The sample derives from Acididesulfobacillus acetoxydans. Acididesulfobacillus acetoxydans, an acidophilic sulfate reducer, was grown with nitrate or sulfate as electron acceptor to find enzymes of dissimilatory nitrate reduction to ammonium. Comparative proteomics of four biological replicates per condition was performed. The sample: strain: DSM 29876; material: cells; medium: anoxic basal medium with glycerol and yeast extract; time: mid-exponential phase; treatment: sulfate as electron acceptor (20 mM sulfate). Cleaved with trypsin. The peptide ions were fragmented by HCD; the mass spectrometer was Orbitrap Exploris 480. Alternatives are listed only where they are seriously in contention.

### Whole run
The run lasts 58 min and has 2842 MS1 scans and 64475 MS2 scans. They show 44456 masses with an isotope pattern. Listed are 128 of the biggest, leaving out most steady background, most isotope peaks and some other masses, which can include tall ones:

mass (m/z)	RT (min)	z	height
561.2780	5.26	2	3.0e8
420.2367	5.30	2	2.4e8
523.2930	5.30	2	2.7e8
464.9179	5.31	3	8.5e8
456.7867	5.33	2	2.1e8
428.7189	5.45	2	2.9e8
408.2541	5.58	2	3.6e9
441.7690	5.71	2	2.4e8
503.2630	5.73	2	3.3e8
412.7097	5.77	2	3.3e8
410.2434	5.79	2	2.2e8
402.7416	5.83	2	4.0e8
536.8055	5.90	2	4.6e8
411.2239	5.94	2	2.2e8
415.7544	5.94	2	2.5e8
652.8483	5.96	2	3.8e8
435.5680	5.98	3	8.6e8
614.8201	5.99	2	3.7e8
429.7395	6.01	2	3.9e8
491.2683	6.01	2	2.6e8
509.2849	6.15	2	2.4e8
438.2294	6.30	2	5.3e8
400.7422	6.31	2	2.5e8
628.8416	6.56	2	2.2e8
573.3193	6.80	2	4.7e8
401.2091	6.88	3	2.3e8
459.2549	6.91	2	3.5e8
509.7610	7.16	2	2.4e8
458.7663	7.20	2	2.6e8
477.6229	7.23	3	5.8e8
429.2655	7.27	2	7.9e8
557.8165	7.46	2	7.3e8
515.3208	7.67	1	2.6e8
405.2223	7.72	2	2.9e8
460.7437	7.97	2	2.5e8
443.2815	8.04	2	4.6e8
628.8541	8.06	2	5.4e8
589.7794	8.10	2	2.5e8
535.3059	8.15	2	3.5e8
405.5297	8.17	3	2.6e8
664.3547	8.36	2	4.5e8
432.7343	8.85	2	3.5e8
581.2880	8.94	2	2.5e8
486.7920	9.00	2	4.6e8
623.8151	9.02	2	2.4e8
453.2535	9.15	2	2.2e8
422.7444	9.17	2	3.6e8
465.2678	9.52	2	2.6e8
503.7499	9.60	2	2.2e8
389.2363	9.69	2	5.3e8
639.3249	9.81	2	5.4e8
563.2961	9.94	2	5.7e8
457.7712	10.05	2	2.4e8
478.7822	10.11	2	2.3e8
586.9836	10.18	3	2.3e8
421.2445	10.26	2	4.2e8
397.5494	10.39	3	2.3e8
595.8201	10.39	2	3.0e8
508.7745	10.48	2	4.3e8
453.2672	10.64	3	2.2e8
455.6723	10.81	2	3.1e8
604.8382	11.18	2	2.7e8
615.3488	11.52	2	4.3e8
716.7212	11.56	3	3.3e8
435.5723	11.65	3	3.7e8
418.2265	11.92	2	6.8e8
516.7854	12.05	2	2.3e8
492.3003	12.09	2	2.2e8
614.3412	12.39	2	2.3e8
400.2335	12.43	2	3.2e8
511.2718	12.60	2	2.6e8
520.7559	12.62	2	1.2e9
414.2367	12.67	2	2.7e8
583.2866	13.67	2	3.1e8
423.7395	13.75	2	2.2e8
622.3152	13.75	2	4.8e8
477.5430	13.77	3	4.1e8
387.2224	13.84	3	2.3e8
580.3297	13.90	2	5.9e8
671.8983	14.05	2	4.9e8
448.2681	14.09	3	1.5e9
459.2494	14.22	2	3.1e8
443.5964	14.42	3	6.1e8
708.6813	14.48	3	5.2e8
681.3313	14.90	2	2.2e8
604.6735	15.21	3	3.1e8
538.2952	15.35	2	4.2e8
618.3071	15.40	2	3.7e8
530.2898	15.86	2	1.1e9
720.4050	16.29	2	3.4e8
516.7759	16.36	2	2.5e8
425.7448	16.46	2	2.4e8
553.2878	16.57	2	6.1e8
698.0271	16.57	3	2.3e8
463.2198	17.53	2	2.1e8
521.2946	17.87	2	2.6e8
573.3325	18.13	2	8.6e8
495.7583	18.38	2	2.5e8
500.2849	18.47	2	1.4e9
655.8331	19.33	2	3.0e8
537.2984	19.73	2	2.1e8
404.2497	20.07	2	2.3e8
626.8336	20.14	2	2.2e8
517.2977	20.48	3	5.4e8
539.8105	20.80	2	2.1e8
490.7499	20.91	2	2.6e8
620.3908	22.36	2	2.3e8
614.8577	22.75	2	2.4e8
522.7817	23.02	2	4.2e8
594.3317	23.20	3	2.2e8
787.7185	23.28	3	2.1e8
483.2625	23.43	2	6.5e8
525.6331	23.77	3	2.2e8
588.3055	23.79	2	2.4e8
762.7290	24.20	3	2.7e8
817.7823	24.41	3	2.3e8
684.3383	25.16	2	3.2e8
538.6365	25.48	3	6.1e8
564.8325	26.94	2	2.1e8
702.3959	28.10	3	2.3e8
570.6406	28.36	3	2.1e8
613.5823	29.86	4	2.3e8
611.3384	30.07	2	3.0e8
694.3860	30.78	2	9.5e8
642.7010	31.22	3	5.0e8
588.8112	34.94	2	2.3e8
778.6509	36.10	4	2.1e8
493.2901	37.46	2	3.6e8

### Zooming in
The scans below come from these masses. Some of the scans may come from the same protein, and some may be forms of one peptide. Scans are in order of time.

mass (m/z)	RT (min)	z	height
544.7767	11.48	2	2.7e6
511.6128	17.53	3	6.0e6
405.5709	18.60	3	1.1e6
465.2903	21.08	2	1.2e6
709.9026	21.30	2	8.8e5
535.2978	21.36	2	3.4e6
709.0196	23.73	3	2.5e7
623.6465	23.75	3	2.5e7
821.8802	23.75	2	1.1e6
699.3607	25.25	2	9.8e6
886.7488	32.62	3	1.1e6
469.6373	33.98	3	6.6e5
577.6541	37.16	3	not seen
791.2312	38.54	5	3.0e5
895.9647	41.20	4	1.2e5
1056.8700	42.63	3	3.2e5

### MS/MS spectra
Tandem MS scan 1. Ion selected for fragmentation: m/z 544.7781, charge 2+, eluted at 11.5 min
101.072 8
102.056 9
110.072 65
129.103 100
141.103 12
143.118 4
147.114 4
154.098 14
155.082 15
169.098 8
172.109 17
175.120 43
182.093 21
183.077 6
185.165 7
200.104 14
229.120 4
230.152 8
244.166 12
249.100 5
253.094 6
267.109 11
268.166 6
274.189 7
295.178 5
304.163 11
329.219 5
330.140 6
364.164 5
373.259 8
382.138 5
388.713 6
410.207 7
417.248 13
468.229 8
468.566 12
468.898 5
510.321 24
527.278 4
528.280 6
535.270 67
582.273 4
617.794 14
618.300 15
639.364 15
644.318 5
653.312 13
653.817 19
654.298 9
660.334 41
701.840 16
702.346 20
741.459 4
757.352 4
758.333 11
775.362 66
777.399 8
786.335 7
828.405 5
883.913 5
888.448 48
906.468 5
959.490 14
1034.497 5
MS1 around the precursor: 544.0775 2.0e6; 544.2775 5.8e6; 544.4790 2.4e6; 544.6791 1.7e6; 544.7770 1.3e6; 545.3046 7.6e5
Peptide matches: {"QAIDNEIER via the M+1 peak": "confident"}
Protein: Anti-sigma F factor antagonist (DEACI_2548, A0A8S0WPQ1)
Explained peaks:
101.072,a1
102.056,imm E
172.109,a2
175.120,y1
182.093,b2-H2O
183.077,b2-NH3
200.104,b2
229.120,internal ID
295.178,b3-H2O
304.163,y2
410.207,b4-H2O
417.248,y3
528.280,y4-H2O
535.270,parent-H2O++
660.334,y5
757.352,y6-H2O
758.333,y6-NH3
775.362,y6
888.448,y7
959.490,y8

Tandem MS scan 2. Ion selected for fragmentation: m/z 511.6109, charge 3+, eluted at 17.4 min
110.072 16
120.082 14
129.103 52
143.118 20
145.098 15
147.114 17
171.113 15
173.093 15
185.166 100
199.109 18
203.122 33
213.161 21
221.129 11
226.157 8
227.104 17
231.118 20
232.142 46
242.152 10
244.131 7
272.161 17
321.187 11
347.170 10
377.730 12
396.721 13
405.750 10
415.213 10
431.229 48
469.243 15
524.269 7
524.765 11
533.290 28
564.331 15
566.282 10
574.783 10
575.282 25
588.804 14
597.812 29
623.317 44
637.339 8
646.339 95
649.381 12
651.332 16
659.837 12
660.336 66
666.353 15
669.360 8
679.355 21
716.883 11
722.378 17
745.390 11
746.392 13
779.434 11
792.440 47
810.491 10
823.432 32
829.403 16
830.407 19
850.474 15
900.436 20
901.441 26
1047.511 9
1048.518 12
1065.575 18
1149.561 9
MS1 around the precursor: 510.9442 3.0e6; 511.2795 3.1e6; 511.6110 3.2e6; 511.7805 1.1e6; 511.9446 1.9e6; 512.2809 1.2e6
Peptide matches: {"AGLPEGGKTVLYDGR": "confident"}
Protein: DNA-directed RNA polymerase subunit beta (rpoB, A0A8S0VVU2)
Explained peaks:
232.142,y2
242.152,b3
347.170,y3
431.229,y12+++
469.243,internal PEGGK
533.290,y10++
588.804,y11-H2O++
597.812,y11++
623.317,y5
637.339,y12-H2O++
646.339,y12++
722.378,y6
823.432,y7
1065.575,y10
Likely co-fragmented peptide: VIGLTFAGNKDMHK, 3+, precursor 510.94. Ions: y1 147.114, b2 213.161, y3 415.213, y7 829.403, y8 900.436, y9 1047.511

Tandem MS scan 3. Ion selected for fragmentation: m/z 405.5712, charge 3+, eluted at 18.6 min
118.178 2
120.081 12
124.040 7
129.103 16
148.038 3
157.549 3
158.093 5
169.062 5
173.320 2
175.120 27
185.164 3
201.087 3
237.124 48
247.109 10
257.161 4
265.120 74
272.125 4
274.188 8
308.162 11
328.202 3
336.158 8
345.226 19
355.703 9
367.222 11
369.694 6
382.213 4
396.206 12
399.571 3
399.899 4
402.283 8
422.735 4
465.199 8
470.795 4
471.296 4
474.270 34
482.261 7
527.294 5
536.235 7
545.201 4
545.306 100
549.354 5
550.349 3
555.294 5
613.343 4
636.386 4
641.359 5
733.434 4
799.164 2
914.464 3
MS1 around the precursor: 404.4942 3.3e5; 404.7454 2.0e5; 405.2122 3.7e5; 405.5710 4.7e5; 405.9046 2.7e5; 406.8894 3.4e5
Peptide matches: {"[Gln->pyro-Glu]-QLKEPSFKVR": "confident"}
Protein: Small ribosomal subunit protein uS14 (rpsZ, A0A8S0WLR8)
Explained peaks:
120.081,imm F
158.093,y1-NH3
175.120,y1
257.161,y2-NH3
274.188,y2
367.222,y6++
399.571,parent-H2O+++
399.899,parent-NH3+++
402.283,y3
422.735,y7-H2O++
482.261,b4
549.354,y4
636.386,y5
733.434,y6

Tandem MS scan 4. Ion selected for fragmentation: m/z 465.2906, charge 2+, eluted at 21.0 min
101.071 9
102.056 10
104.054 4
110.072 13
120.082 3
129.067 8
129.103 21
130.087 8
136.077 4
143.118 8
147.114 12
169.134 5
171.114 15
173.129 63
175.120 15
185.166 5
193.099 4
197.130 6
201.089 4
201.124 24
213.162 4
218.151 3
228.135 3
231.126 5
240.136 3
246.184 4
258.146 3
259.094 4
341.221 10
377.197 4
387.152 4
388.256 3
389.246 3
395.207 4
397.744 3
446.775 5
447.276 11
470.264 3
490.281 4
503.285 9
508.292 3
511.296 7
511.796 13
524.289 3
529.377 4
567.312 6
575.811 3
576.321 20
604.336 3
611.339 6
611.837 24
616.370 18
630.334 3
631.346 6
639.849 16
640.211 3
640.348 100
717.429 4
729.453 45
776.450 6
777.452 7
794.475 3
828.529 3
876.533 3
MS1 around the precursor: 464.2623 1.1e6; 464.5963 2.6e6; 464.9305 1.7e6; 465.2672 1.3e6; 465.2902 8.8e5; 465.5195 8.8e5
Peptide matches: {"TVILNLEK": "confident"}
Protein: Anti-sigma F factor antagonist (DEACI_2548, A0A8S0WPQ1)
Explained peaks:
102.056,imm E
129.103,y1-H2O
130.087,y1-NH3
147.114,y1
173.129,a2
201.124,b2
258.146,y2-H2O
341.221,internal ILN
389.246,y3
470.264,internal LNLE
503.285,y4
616.370,y5
729.453,y6
828.529,y7

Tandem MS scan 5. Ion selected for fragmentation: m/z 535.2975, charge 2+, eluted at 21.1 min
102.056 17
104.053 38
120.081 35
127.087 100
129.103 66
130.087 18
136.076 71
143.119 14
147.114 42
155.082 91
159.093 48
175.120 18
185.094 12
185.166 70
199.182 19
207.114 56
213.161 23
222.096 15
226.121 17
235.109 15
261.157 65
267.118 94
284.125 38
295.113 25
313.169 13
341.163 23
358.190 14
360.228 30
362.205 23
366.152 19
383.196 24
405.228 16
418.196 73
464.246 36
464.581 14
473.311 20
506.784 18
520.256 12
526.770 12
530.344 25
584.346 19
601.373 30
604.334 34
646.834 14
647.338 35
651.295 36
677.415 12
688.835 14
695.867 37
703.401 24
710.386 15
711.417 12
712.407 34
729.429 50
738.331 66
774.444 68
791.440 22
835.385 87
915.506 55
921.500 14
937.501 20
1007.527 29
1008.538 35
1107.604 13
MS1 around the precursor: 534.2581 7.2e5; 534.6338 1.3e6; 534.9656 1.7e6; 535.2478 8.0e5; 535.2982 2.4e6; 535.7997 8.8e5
Peptide matches: {"GPWQQIVNK": "confident"}
Protein: Bacterial extracellular solute-binding protein (DEACI_3300, A0A8S0X0J7)
Explained peaks:
127.087,a2
129.103,y1-H2O
130.087,y1-NH3
147.114,y1
155.082,b2
159.093,imm W
261.157,y2
313.169,a3
341.163,b3
360.228,y3
473.311,y4
506.784,y8++
584.346,y5-NH3
601.373,y5
712.407,y6-NH3
729.429,y6
915.506,y7
Likely co-fragmented peptide: MYAVIETGGK, 2+, precursor 534.78. Ions: b2 295.113, y4 362.205, b3 366.152, y6 604.334, y7 703.401, y8 774.444, y9 937.501

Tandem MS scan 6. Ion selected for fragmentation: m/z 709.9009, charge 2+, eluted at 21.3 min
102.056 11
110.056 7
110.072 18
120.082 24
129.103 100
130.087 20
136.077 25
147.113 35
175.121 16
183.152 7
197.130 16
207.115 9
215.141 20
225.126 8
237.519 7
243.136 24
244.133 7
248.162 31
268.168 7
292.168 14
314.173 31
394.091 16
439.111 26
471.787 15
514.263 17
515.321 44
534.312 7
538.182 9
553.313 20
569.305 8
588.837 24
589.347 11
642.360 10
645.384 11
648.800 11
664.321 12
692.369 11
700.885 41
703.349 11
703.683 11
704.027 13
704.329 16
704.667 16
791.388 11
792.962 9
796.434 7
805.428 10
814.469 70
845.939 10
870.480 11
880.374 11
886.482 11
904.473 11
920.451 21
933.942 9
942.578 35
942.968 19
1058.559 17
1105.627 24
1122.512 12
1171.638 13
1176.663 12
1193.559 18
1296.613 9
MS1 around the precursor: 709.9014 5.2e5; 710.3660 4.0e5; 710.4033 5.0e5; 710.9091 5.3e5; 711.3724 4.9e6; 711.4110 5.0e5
Peptide matches: {"ELAYKGELPGITK": "confident"}
Protein: Small ribosomal subunit protein uS14 (rpsZ, A0A8S0WLR8)
Explained peaks:
102.056,a1
129.103,y1-H2O
130.087,y1-NH3
136.077,imm Y
147.113,y1
215.141,a2
225.126,b2-H2O
243.136,b2
248.162,y2
268.168,internal LPG
292.168,internal YK
314.173,b3
471.787,y9++
515.321,y5
553.313,y10++
588.837,y11++
645.384,y12++
700.885,parent-H2O++
791.388,b7
814.469,y8
886.482,b8-H2O
904.473,b8
942.578,y9
1058.559,b10
1105.627,y10
1171.638,b11
1176.663,y11

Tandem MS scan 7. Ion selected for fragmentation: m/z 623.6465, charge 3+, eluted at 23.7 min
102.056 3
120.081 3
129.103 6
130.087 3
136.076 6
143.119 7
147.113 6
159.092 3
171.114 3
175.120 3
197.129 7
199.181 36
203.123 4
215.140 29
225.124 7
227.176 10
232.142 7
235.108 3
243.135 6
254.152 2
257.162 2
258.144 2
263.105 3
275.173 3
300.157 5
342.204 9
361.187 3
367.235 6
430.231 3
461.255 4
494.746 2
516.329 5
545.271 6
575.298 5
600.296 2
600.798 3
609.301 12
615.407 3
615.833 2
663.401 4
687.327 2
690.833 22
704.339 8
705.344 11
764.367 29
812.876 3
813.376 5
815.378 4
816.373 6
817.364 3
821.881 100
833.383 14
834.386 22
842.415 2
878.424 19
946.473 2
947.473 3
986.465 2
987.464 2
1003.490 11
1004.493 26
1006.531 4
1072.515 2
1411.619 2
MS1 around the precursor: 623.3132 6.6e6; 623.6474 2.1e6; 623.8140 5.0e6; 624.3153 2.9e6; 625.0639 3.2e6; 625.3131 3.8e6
Peptide matches: {"IIDFYQTEAAAREEGR": "confident"}
Protein: Anti-sigma F factor antagonist (DEACI_2548, A0A8S0WPQ1)
Explained peaks:
102.056,imm E
120.081,imm F
136.076,imm Y
175.120,y1
199.181,a2
227.176,b2
232.142,y2
235.108,internal DF-CO
263.105,internal DF
342.204,b3
361.187,y3
494.746,y9++
545.271,y10++
600.296,y11-H2O++
600.798,y11-H2O++ 13C
609.301,y11++
690.833,y12++
764.367,y13++
812.876,y14-H2O++
813.376,y14-NH3++
821.881,y14++
842.415,y8-NH3
878.424,y15++
1072.515,y10-NH3
Likely co-fragmented peptide: ELGLEENWQK, 2+, precursor 623.31. Ions: y1 147.113, b2 243.135, y2 275.173, b3 300.157, y3 461.255, y4 575.298, y5 704.339, y6 833.383, y7 946.473, y8 1003.490

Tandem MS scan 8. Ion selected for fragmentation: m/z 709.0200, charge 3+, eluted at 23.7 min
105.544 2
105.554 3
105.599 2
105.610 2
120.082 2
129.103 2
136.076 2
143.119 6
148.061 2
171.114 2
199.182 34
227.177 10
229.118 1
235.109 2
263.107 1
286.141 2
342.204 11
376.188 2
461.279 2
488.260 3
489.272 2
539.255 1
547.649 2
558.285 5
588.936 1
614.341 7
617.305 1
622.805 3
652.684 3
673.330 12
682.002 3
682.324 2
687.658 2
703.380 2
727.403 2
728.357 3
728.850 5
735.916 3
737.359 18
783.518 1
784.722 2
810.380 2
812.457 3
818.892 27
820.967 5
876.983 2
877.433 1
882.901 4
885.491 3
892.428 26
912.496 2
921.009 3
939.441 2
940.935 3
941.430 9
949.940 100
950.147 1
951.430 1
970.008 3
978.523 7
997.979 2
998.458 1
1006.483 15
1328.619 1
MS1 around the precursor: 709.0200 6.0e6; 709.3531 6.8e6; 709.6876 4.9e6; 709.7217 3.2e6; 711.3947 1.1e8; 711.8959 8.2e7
Relative to scan 7, this peptide measures about 256.12 Da heavier. Shared peaks include scan 7's b2 and b3. Shifted by that mass, divided by the ion's charge: that scan's y2 to 488.260 (y5 here), y3 to 617.305 (y6 here), y9++ to 622.805 (y12++ here), y10++ to 673.330 (y13++ here), y11++ to 737.359 (y14++ here).
Peptide matches: {"IIDFYQTEAAAREEGRGAQ": "confident"}
Protein: Anti-sigma F factor antagonist (DEACI_2548, A0A8S0WPQ1)
Explained peaks:
120.082,imm F
136.076,imm Y
199.182,a2
227.177,b2
229.118,internal ID
342.204,b3
376.188,internal IDF
461.279,a4
488.260,y5
489.272,b4
539.255,internal IDFY
558.285,y11++
617.305,y6
622.805,y12++
673.330,y13++
728.357,y14-H2O++
728.850,y14-NH3++
737.359,y14++
818.892,y15++
892.428,y16++
940.935,y17-H2O++
941.430,y17-NH3++
949.940,y17++
1006.483,y18++
1328.619,y13-NH3

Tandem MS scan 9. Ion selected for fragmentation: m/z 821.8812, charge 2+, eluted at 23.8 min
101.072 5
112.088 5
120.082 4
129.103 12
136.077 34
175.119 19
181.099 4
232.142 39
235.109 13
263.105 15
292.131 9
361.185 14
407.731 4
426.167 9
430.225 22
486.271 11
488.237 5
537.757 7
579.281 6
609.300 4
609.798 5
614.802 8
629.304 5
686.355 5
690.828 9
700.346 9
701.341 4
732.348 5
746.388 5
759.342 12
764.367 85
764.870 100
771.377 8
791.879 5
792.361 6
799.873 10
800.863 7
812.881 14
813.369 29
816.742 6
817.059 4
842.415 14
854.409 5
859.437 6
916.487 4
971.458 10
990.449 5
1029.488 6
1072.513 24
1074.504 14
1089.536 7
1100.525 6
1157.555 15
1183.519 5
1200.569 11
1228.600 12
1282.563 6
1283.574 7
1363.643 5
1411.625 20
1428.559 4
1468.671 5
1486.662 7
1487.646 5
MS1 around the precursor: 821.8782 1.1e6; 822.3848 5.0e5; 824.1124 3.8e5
Compared with scan 7, this peptide measures about 226.17 Da lighter. The two peak together, so the shorter may have broken off the longer in the ion source. The peaks in common include scan 7's y1, y2, y3, y11++, y12++ and y13++.
Peptide matches: {"DFYQTEAAAREEGR": "confident"}
Protein: Anti-sigma F factor antagonist (DEACI_2548, A0A8S0WPQ1)
Explained peaks:
101.072,imm Q
112.088,imm R-NH3
120.082,imm F
136.077,imm Y
175.119,y1
232.142,y2
235.109,a2
263.105,b2
292.131,internal YQ
361.185,y3
426.167,b3
430.225,y8++
609.300,y11++
609.798,y11++ 13C
629.304,y5-NH3
690.828,y12++
700.346,y6-NH3
764.367,y13++
764.870,y13++ 13C
771.377,y7-NH3
812.881,parent-H2O++
813.369,parent-NH3++
842.415,y8-NH3
859.437,y8
971.458,y9-NH3
1072.513,y10-NH3
1089.536,y10
1200.569,y11-NH3
1282.563,b11
1283.574,b11 13C
1363.643,y12-NH3
1411.625,b12

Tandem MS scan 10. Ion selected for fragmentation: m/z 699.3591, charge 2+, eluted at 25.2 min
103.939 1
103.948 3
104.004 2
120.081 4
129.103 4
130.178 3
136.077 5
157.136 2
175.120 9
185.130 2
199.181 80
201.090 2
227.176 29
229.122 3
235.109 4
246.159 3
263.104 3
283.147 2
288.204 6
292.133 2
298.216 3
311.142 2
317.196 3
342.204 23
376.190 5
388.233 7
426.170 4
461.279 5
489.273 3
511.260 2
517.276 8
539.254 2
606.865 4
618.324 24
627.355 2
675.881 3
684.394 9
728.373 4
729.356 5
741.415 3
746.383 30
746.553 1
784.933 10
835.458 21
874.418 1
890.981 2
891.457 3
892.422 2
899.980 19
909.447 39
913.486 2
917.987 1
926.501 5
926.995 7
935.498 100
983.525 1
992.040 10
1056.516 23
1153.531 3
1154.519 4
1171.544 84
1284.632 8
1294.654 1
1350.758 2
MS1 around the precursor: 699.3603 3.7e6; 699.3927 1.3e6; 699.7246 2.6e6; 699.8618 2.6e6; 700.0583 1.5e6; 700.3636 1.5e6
Compared with scan 7, the neutral mass is about 471.21 Da lighter. Recurring here: that scan's b2, b3 and y1.
Peptide matches: {"IIDFYQTEAAAR": "confident"}
Protein: Anti-sigma F factor antagonist (DEACI_2548, A0A8S0WPQ1)
Explained peaks:
120.081,imm F
136.077,imm Y
175.120,y1
199.181,a2
201.090,internal EA
227.176,b2
229.122,internal ID
235.109,internal DF-CO
246.159,y2
263.104,internal DF
283.147,internal FY-CO
292.133,internal YQ
311.142,internal FY
317.196,y3
342.204,b3
376.190,internal IDF
388.233,y4
426.170,internal DFY
461.279,a4
489.273,b4
517.276,y5
539.254,internal IDFY
618.324,y6
728.373,y7-H2O
729.356,y7-NH3
746.383,y7
892.422,y8-NH3
909.447,y8
1056.516,y9
1153.531,y10-H2O
1154.519,y10-NH3
1171.544,y10
1284.632,y11

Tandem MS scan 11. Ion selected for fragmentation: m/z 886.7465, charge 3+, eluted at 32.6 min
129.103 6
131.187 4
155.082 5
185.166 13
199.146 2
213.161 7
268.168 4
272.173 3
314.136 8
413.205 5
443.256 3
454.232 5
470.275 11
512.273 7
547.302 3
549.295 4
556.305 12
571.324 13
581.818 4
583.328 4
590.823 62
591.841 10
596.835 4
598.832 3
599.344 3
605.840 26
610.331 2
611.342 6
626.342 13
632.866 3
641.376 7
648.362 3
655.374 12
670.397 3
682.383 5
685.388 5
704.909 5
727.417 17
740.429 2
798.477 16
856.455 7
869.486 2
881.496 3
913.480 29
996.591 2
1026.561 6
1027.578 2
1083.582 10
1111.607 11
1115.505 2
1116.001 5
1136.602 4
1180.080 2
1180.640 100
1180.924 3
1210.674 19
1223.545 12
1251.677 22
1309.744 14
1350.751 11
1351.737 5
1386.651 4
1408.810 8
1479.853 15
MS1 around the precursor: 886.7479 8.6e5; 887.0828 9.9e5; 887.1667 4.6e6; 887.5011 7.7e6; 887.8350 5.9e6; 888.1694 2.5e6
Peptide matches: {"VLSEDDEEIEIHEIDEDVTETAK": "possible"}
Protein: DNA-directed RNA polymerase subunit beta (rpoB, A0A8S0VVU2), if the peptide is right
Explained peaks:
129.103,y1-H2O
185.166,a2
213.161,b2
549.295,y5
648.362,y6
1115.505,y19++
1116.001,y19++ 13C
1223.545,y21++
1386.651,y12
Likely co-fragmented peptide: AKGVSLELPTDVVVAPGLGEGVTPTPR, 3+, precursor 887.17. Ions: y2 272.173, y4 470.275, y5 571.324, y6 670.397, y7 727.417, b8 798.477, y8 856.455, y9 913.480, y10 1026.561, y11 1083.582, b11 1111.607, y12 1180.640, b12 1210.674, y13 1251.677, b13 1309.744, y14 1350.751, b14 1408.810, b15 1479.853

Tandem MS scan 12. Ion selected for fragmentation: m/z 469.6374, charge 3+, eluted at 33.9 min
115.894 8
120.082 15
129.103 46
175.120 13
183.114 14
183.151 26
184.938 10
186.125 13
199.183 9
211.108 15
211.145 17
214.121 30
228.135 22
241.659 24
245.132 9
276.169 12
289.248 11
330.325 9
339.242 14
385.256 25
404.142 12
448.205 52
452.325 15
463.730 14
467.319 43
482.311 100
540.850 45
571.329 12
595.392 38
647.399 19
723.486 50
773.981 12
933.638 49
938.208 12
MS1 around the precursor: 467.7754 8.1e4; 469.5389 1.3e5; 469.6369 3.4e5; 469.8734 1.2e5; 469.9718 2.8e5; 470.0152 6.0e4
Peptide matches: {"LNVFPIKLPPLR": "confident"}
Protein: RNA polymerase sigma factor 54 interaction domain protein (DEACI_4130, A0A8S0Y0M9)
Explained peaks:
120.082,imm F
175.120,y1
183.151,internal PI-CO
186.125,internal NV-CO
211.108,b2-NH3
211.145,internal PI
214.121,internal NV
228.135,b2
241.659,y4++
245.132,internal FP
339.242,internal PIK
385.256,y3
452.325,internal PIKL
467.319,y8++
482.311,y4
540.850,y9++
571.329,b5
595.392,y5
647.399,y11++
723.486,y6
933.638,y8

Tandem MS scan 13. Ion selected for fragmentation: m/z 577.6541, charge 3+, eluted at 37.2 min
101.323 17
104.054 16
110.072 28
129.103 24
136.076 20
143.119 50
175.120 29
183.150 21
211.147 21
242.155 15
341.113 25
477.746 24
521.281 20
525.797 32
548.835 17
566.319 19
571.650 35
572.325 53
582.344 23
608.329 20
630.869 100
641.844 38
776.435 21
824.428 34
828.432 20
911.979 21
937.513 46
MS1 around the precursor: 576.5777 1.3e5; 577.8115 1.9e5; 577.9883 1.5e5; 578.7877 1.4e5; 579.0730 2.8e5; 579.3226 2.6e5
Peptide matches: {"QNDIPLLIDHFIHR": "confident"}
Protein: RNA polymerase sigma factor 54 interaction domain protein (DEACI_4130, A0A8S0Y0M9)
Explained peaks:
110.072,imm H
175.120,y1
183.150,internal IP-CO
211.147,internal IP
341.113,b3-NH3
525.797,y8++
571.650,parent-H2O+++
572.325,y4
582.344,y9++
630.869,y10++
776.435,b7-H2O
824.428,y6
937.513,y7

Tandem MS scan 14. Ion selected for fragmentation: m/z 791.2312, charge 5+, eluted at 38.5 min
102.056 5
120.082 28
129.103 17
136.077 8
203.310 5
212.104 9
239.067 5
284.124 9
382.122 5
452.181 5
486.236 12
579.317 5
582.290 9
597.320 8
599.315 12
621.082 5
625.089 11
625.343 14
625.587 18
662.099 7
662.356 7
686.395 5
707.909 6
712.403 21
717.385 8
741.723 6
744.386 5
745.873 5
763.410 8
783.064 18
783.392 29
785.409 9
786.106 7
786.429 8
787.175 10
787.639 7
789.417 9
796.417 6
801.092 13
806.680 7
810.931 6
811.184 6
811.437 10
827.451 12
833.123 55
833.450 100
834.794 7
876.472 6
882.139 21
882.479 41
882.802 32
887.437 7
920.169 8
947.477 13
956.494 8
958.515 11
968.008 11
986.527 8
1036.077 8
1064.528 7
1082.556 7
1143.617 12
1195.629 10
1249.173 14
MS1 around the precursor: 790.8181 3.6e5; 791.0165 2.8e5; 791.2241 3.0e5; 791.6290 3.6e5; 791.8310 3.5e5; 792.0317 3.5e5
Peptide matches: {"SGNNLIIPADSLLFPNSEVTLAHYKLWQEKIQANK": "probable"}
Protein: Bacterial extracellular solute-binding protein (DEACI_3300, A0A8S0X0J7)
Explained peaks:
102.056,imm E
120.082,imm F
129.103,y1-H2O
136.077,imm Y
284.124,internal PAD
486.236,b5
582.290,b6-NH3
599.315,b6
712.403,b7
787.639,parent-H2O^5
833.123,y21+++
882.139,y22+++
882.479,y22+++ 13C
958.515,y8
986.527,y25+++
1064.528,b11-H2O
1082.556,b11
1143.617,y19++
1195.629,b12
1249.173,y21++

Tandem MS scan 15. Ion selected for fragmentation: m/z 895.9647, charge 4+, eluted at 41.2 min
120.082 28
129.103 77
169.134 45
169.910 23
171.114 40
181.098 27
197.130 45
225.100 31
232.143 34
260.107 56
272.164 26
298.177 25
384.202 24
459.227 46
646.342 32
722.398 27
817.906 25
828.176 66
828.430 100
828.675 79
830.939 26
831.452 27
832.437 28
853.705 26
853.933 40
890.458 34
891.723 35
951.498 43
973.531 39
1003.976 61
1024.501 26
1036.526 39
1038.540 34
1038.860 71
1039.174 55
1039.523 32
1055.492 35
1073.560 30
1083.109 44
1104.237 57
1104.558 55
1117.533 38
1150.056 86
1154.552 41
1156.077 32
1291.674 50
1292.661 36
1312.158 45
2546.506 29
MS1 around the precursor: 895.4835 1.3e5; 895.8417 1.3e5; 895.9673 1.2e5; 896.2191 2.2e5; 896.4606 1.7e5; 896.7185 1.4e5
Peptide matches: {"VATPVFDGATEDDVFATLAKAGLPEGGKTVLYDGR": "possible"}
Protein: DNA-directed RNA polymerase subunit beta (rpoB, A0A8S0VVU2), if the peptide is right
Explained peaks:
120.082,imm F
171.114,b2
232.143,y2
272.164,b3
646.342,y12++
722.398,y6
828.176,y32++++
828.430,y32++++ 13C
828.675,y32++++ 13C2
891.723,parent-NH3++++
973.531,y19++
1038.540,y30+++
1291.674,y12

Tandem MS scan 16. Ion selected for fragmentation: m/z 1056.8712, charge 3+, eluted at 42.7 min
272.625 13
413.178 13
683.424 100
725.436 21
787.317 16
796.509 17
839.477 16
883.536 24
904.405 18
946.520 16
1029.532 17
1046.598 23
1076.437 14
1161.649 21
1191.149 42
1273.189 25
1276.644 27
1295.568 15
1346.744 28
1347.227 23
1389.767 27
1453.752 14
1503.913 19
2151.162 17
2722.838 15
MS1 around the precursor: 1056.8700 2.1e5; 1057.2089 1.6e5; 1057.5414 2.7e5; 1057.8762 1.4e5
Peptide matches: {"M[Oxidation]GGSGAFYPLNPKVDDILDDYSIPLGQIR via the M+1 peak": "probable"}
Protein: Carbon monoxide dehydrogenase accessory protein CooC (DEACI_1306, A0A8S0X5P8)
Explained peaks:
413.178,b6-CH4SO
683.424,y6
787.317,b8
796.509,y7
883.536,y8
1046.598,y9
1161.649,y10
1191.149,y21++
1276.644,y11
1389.767,y12
1453.752,y26++

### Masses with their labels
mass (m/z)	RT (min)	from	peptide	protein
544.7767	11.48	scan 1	QAIDNEIER via the M+1 peak	Anti-sigma F factor antagonist (A0A8S0WPQ1)
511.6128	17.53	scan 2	AGLPEGGKTVLYDGR	rpoB
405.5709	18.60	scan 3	[Gln->pyro-Glu]-QLKEPSFKVR	rpsZ
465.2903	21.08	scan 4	TVILNLEK	Anti-sigma F factor antagonist (A0A8S0WPQ1)
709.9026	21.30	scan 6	ELAYKGELPGITK	rpsZ
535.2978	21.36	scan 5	GPWQQIVNK	Bacterial extracellular solute-binding protein (A0A8S0X0J7)
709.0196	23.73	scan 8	IIDFYQTEAAAREEGRGAQ	Anti-sigma F factor antagonist (A0A8S0WPQ1)
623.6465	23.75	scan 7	IIDFYQTEAAAREEGR	Anti-sigma F factor antagonist (A0A8S0WPQ1)
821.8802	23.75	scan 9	DFYQTEAAAREEGR	Anti-sigma F factor antagonist (A0A8S0WPQ1)
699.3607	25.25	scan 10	IIDFYQTEAAAR	Anti-sigma F factor antagonist (A0A8S0WPQ1)
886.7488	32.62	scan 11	VLSEDDEEIEIHEIDEDVTETAK (uncertain)	rpoB, if the peptide is right
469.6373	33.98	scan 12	LNVFPIKLPPLR	RNA polymerase sigma factor 54 interaction domain protein (A0A8S0Y0M9)
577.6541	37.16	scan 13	QNDIPLLIDHFIHR	RNA polymerase sigma factor 54 interaction domain protein (A0A8S0Y0M9)
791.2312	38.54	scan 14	SGNNLIIPADSLLFPNSEVTLAHYKLWQEKIQANK	Bacterial extracellular solute-binding protein (A0A8S0X0J7)
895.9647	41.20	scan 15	VATPVFDGATEDDVFATLAKAGLPEGGKTVLYDGR (uncertain)	rpoB, if the peptide is right
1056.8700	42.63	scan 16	M[Oxidation]GGSGAFYPLNPKVDDILDDYSIPLGQIR via the M+1 peak	Carbon monoxide dehydrogenase accessory protein CooC (A0A8S0X5P8)

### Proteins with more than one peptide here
- Scans 1, 4, 7, 8, 9 and 10: 6 peptides of Anti-sigma F factor antagonist (DEACI_2548, A0A8S0WPQ1). These scans cover residues 46-54, 59-66 and 113-131 of its 131 residues.
- Scans 3 and 6: 2 peptides of Small ribosomal subunit protein uS14 (rpsZ, A0A8S0WLR8). These scans cover residues 10-19 and 46-58 of its 61 residues.
- Scans 5 and 14: 2 peptides of Bacterial extracellular solute-binding protein (DEACI_3300, A0A8S0X0J7). These scans cover residues 75-83 and 356-390 of its 390 residues.
- Scans 12 and 13: 2 peptides of RNA polymerase sigma factor 54 interaction domain protein (DEACI_4130, A0A8S0Y0M9). These scans cover residues 298-309 and 312-325 of its 437 residues.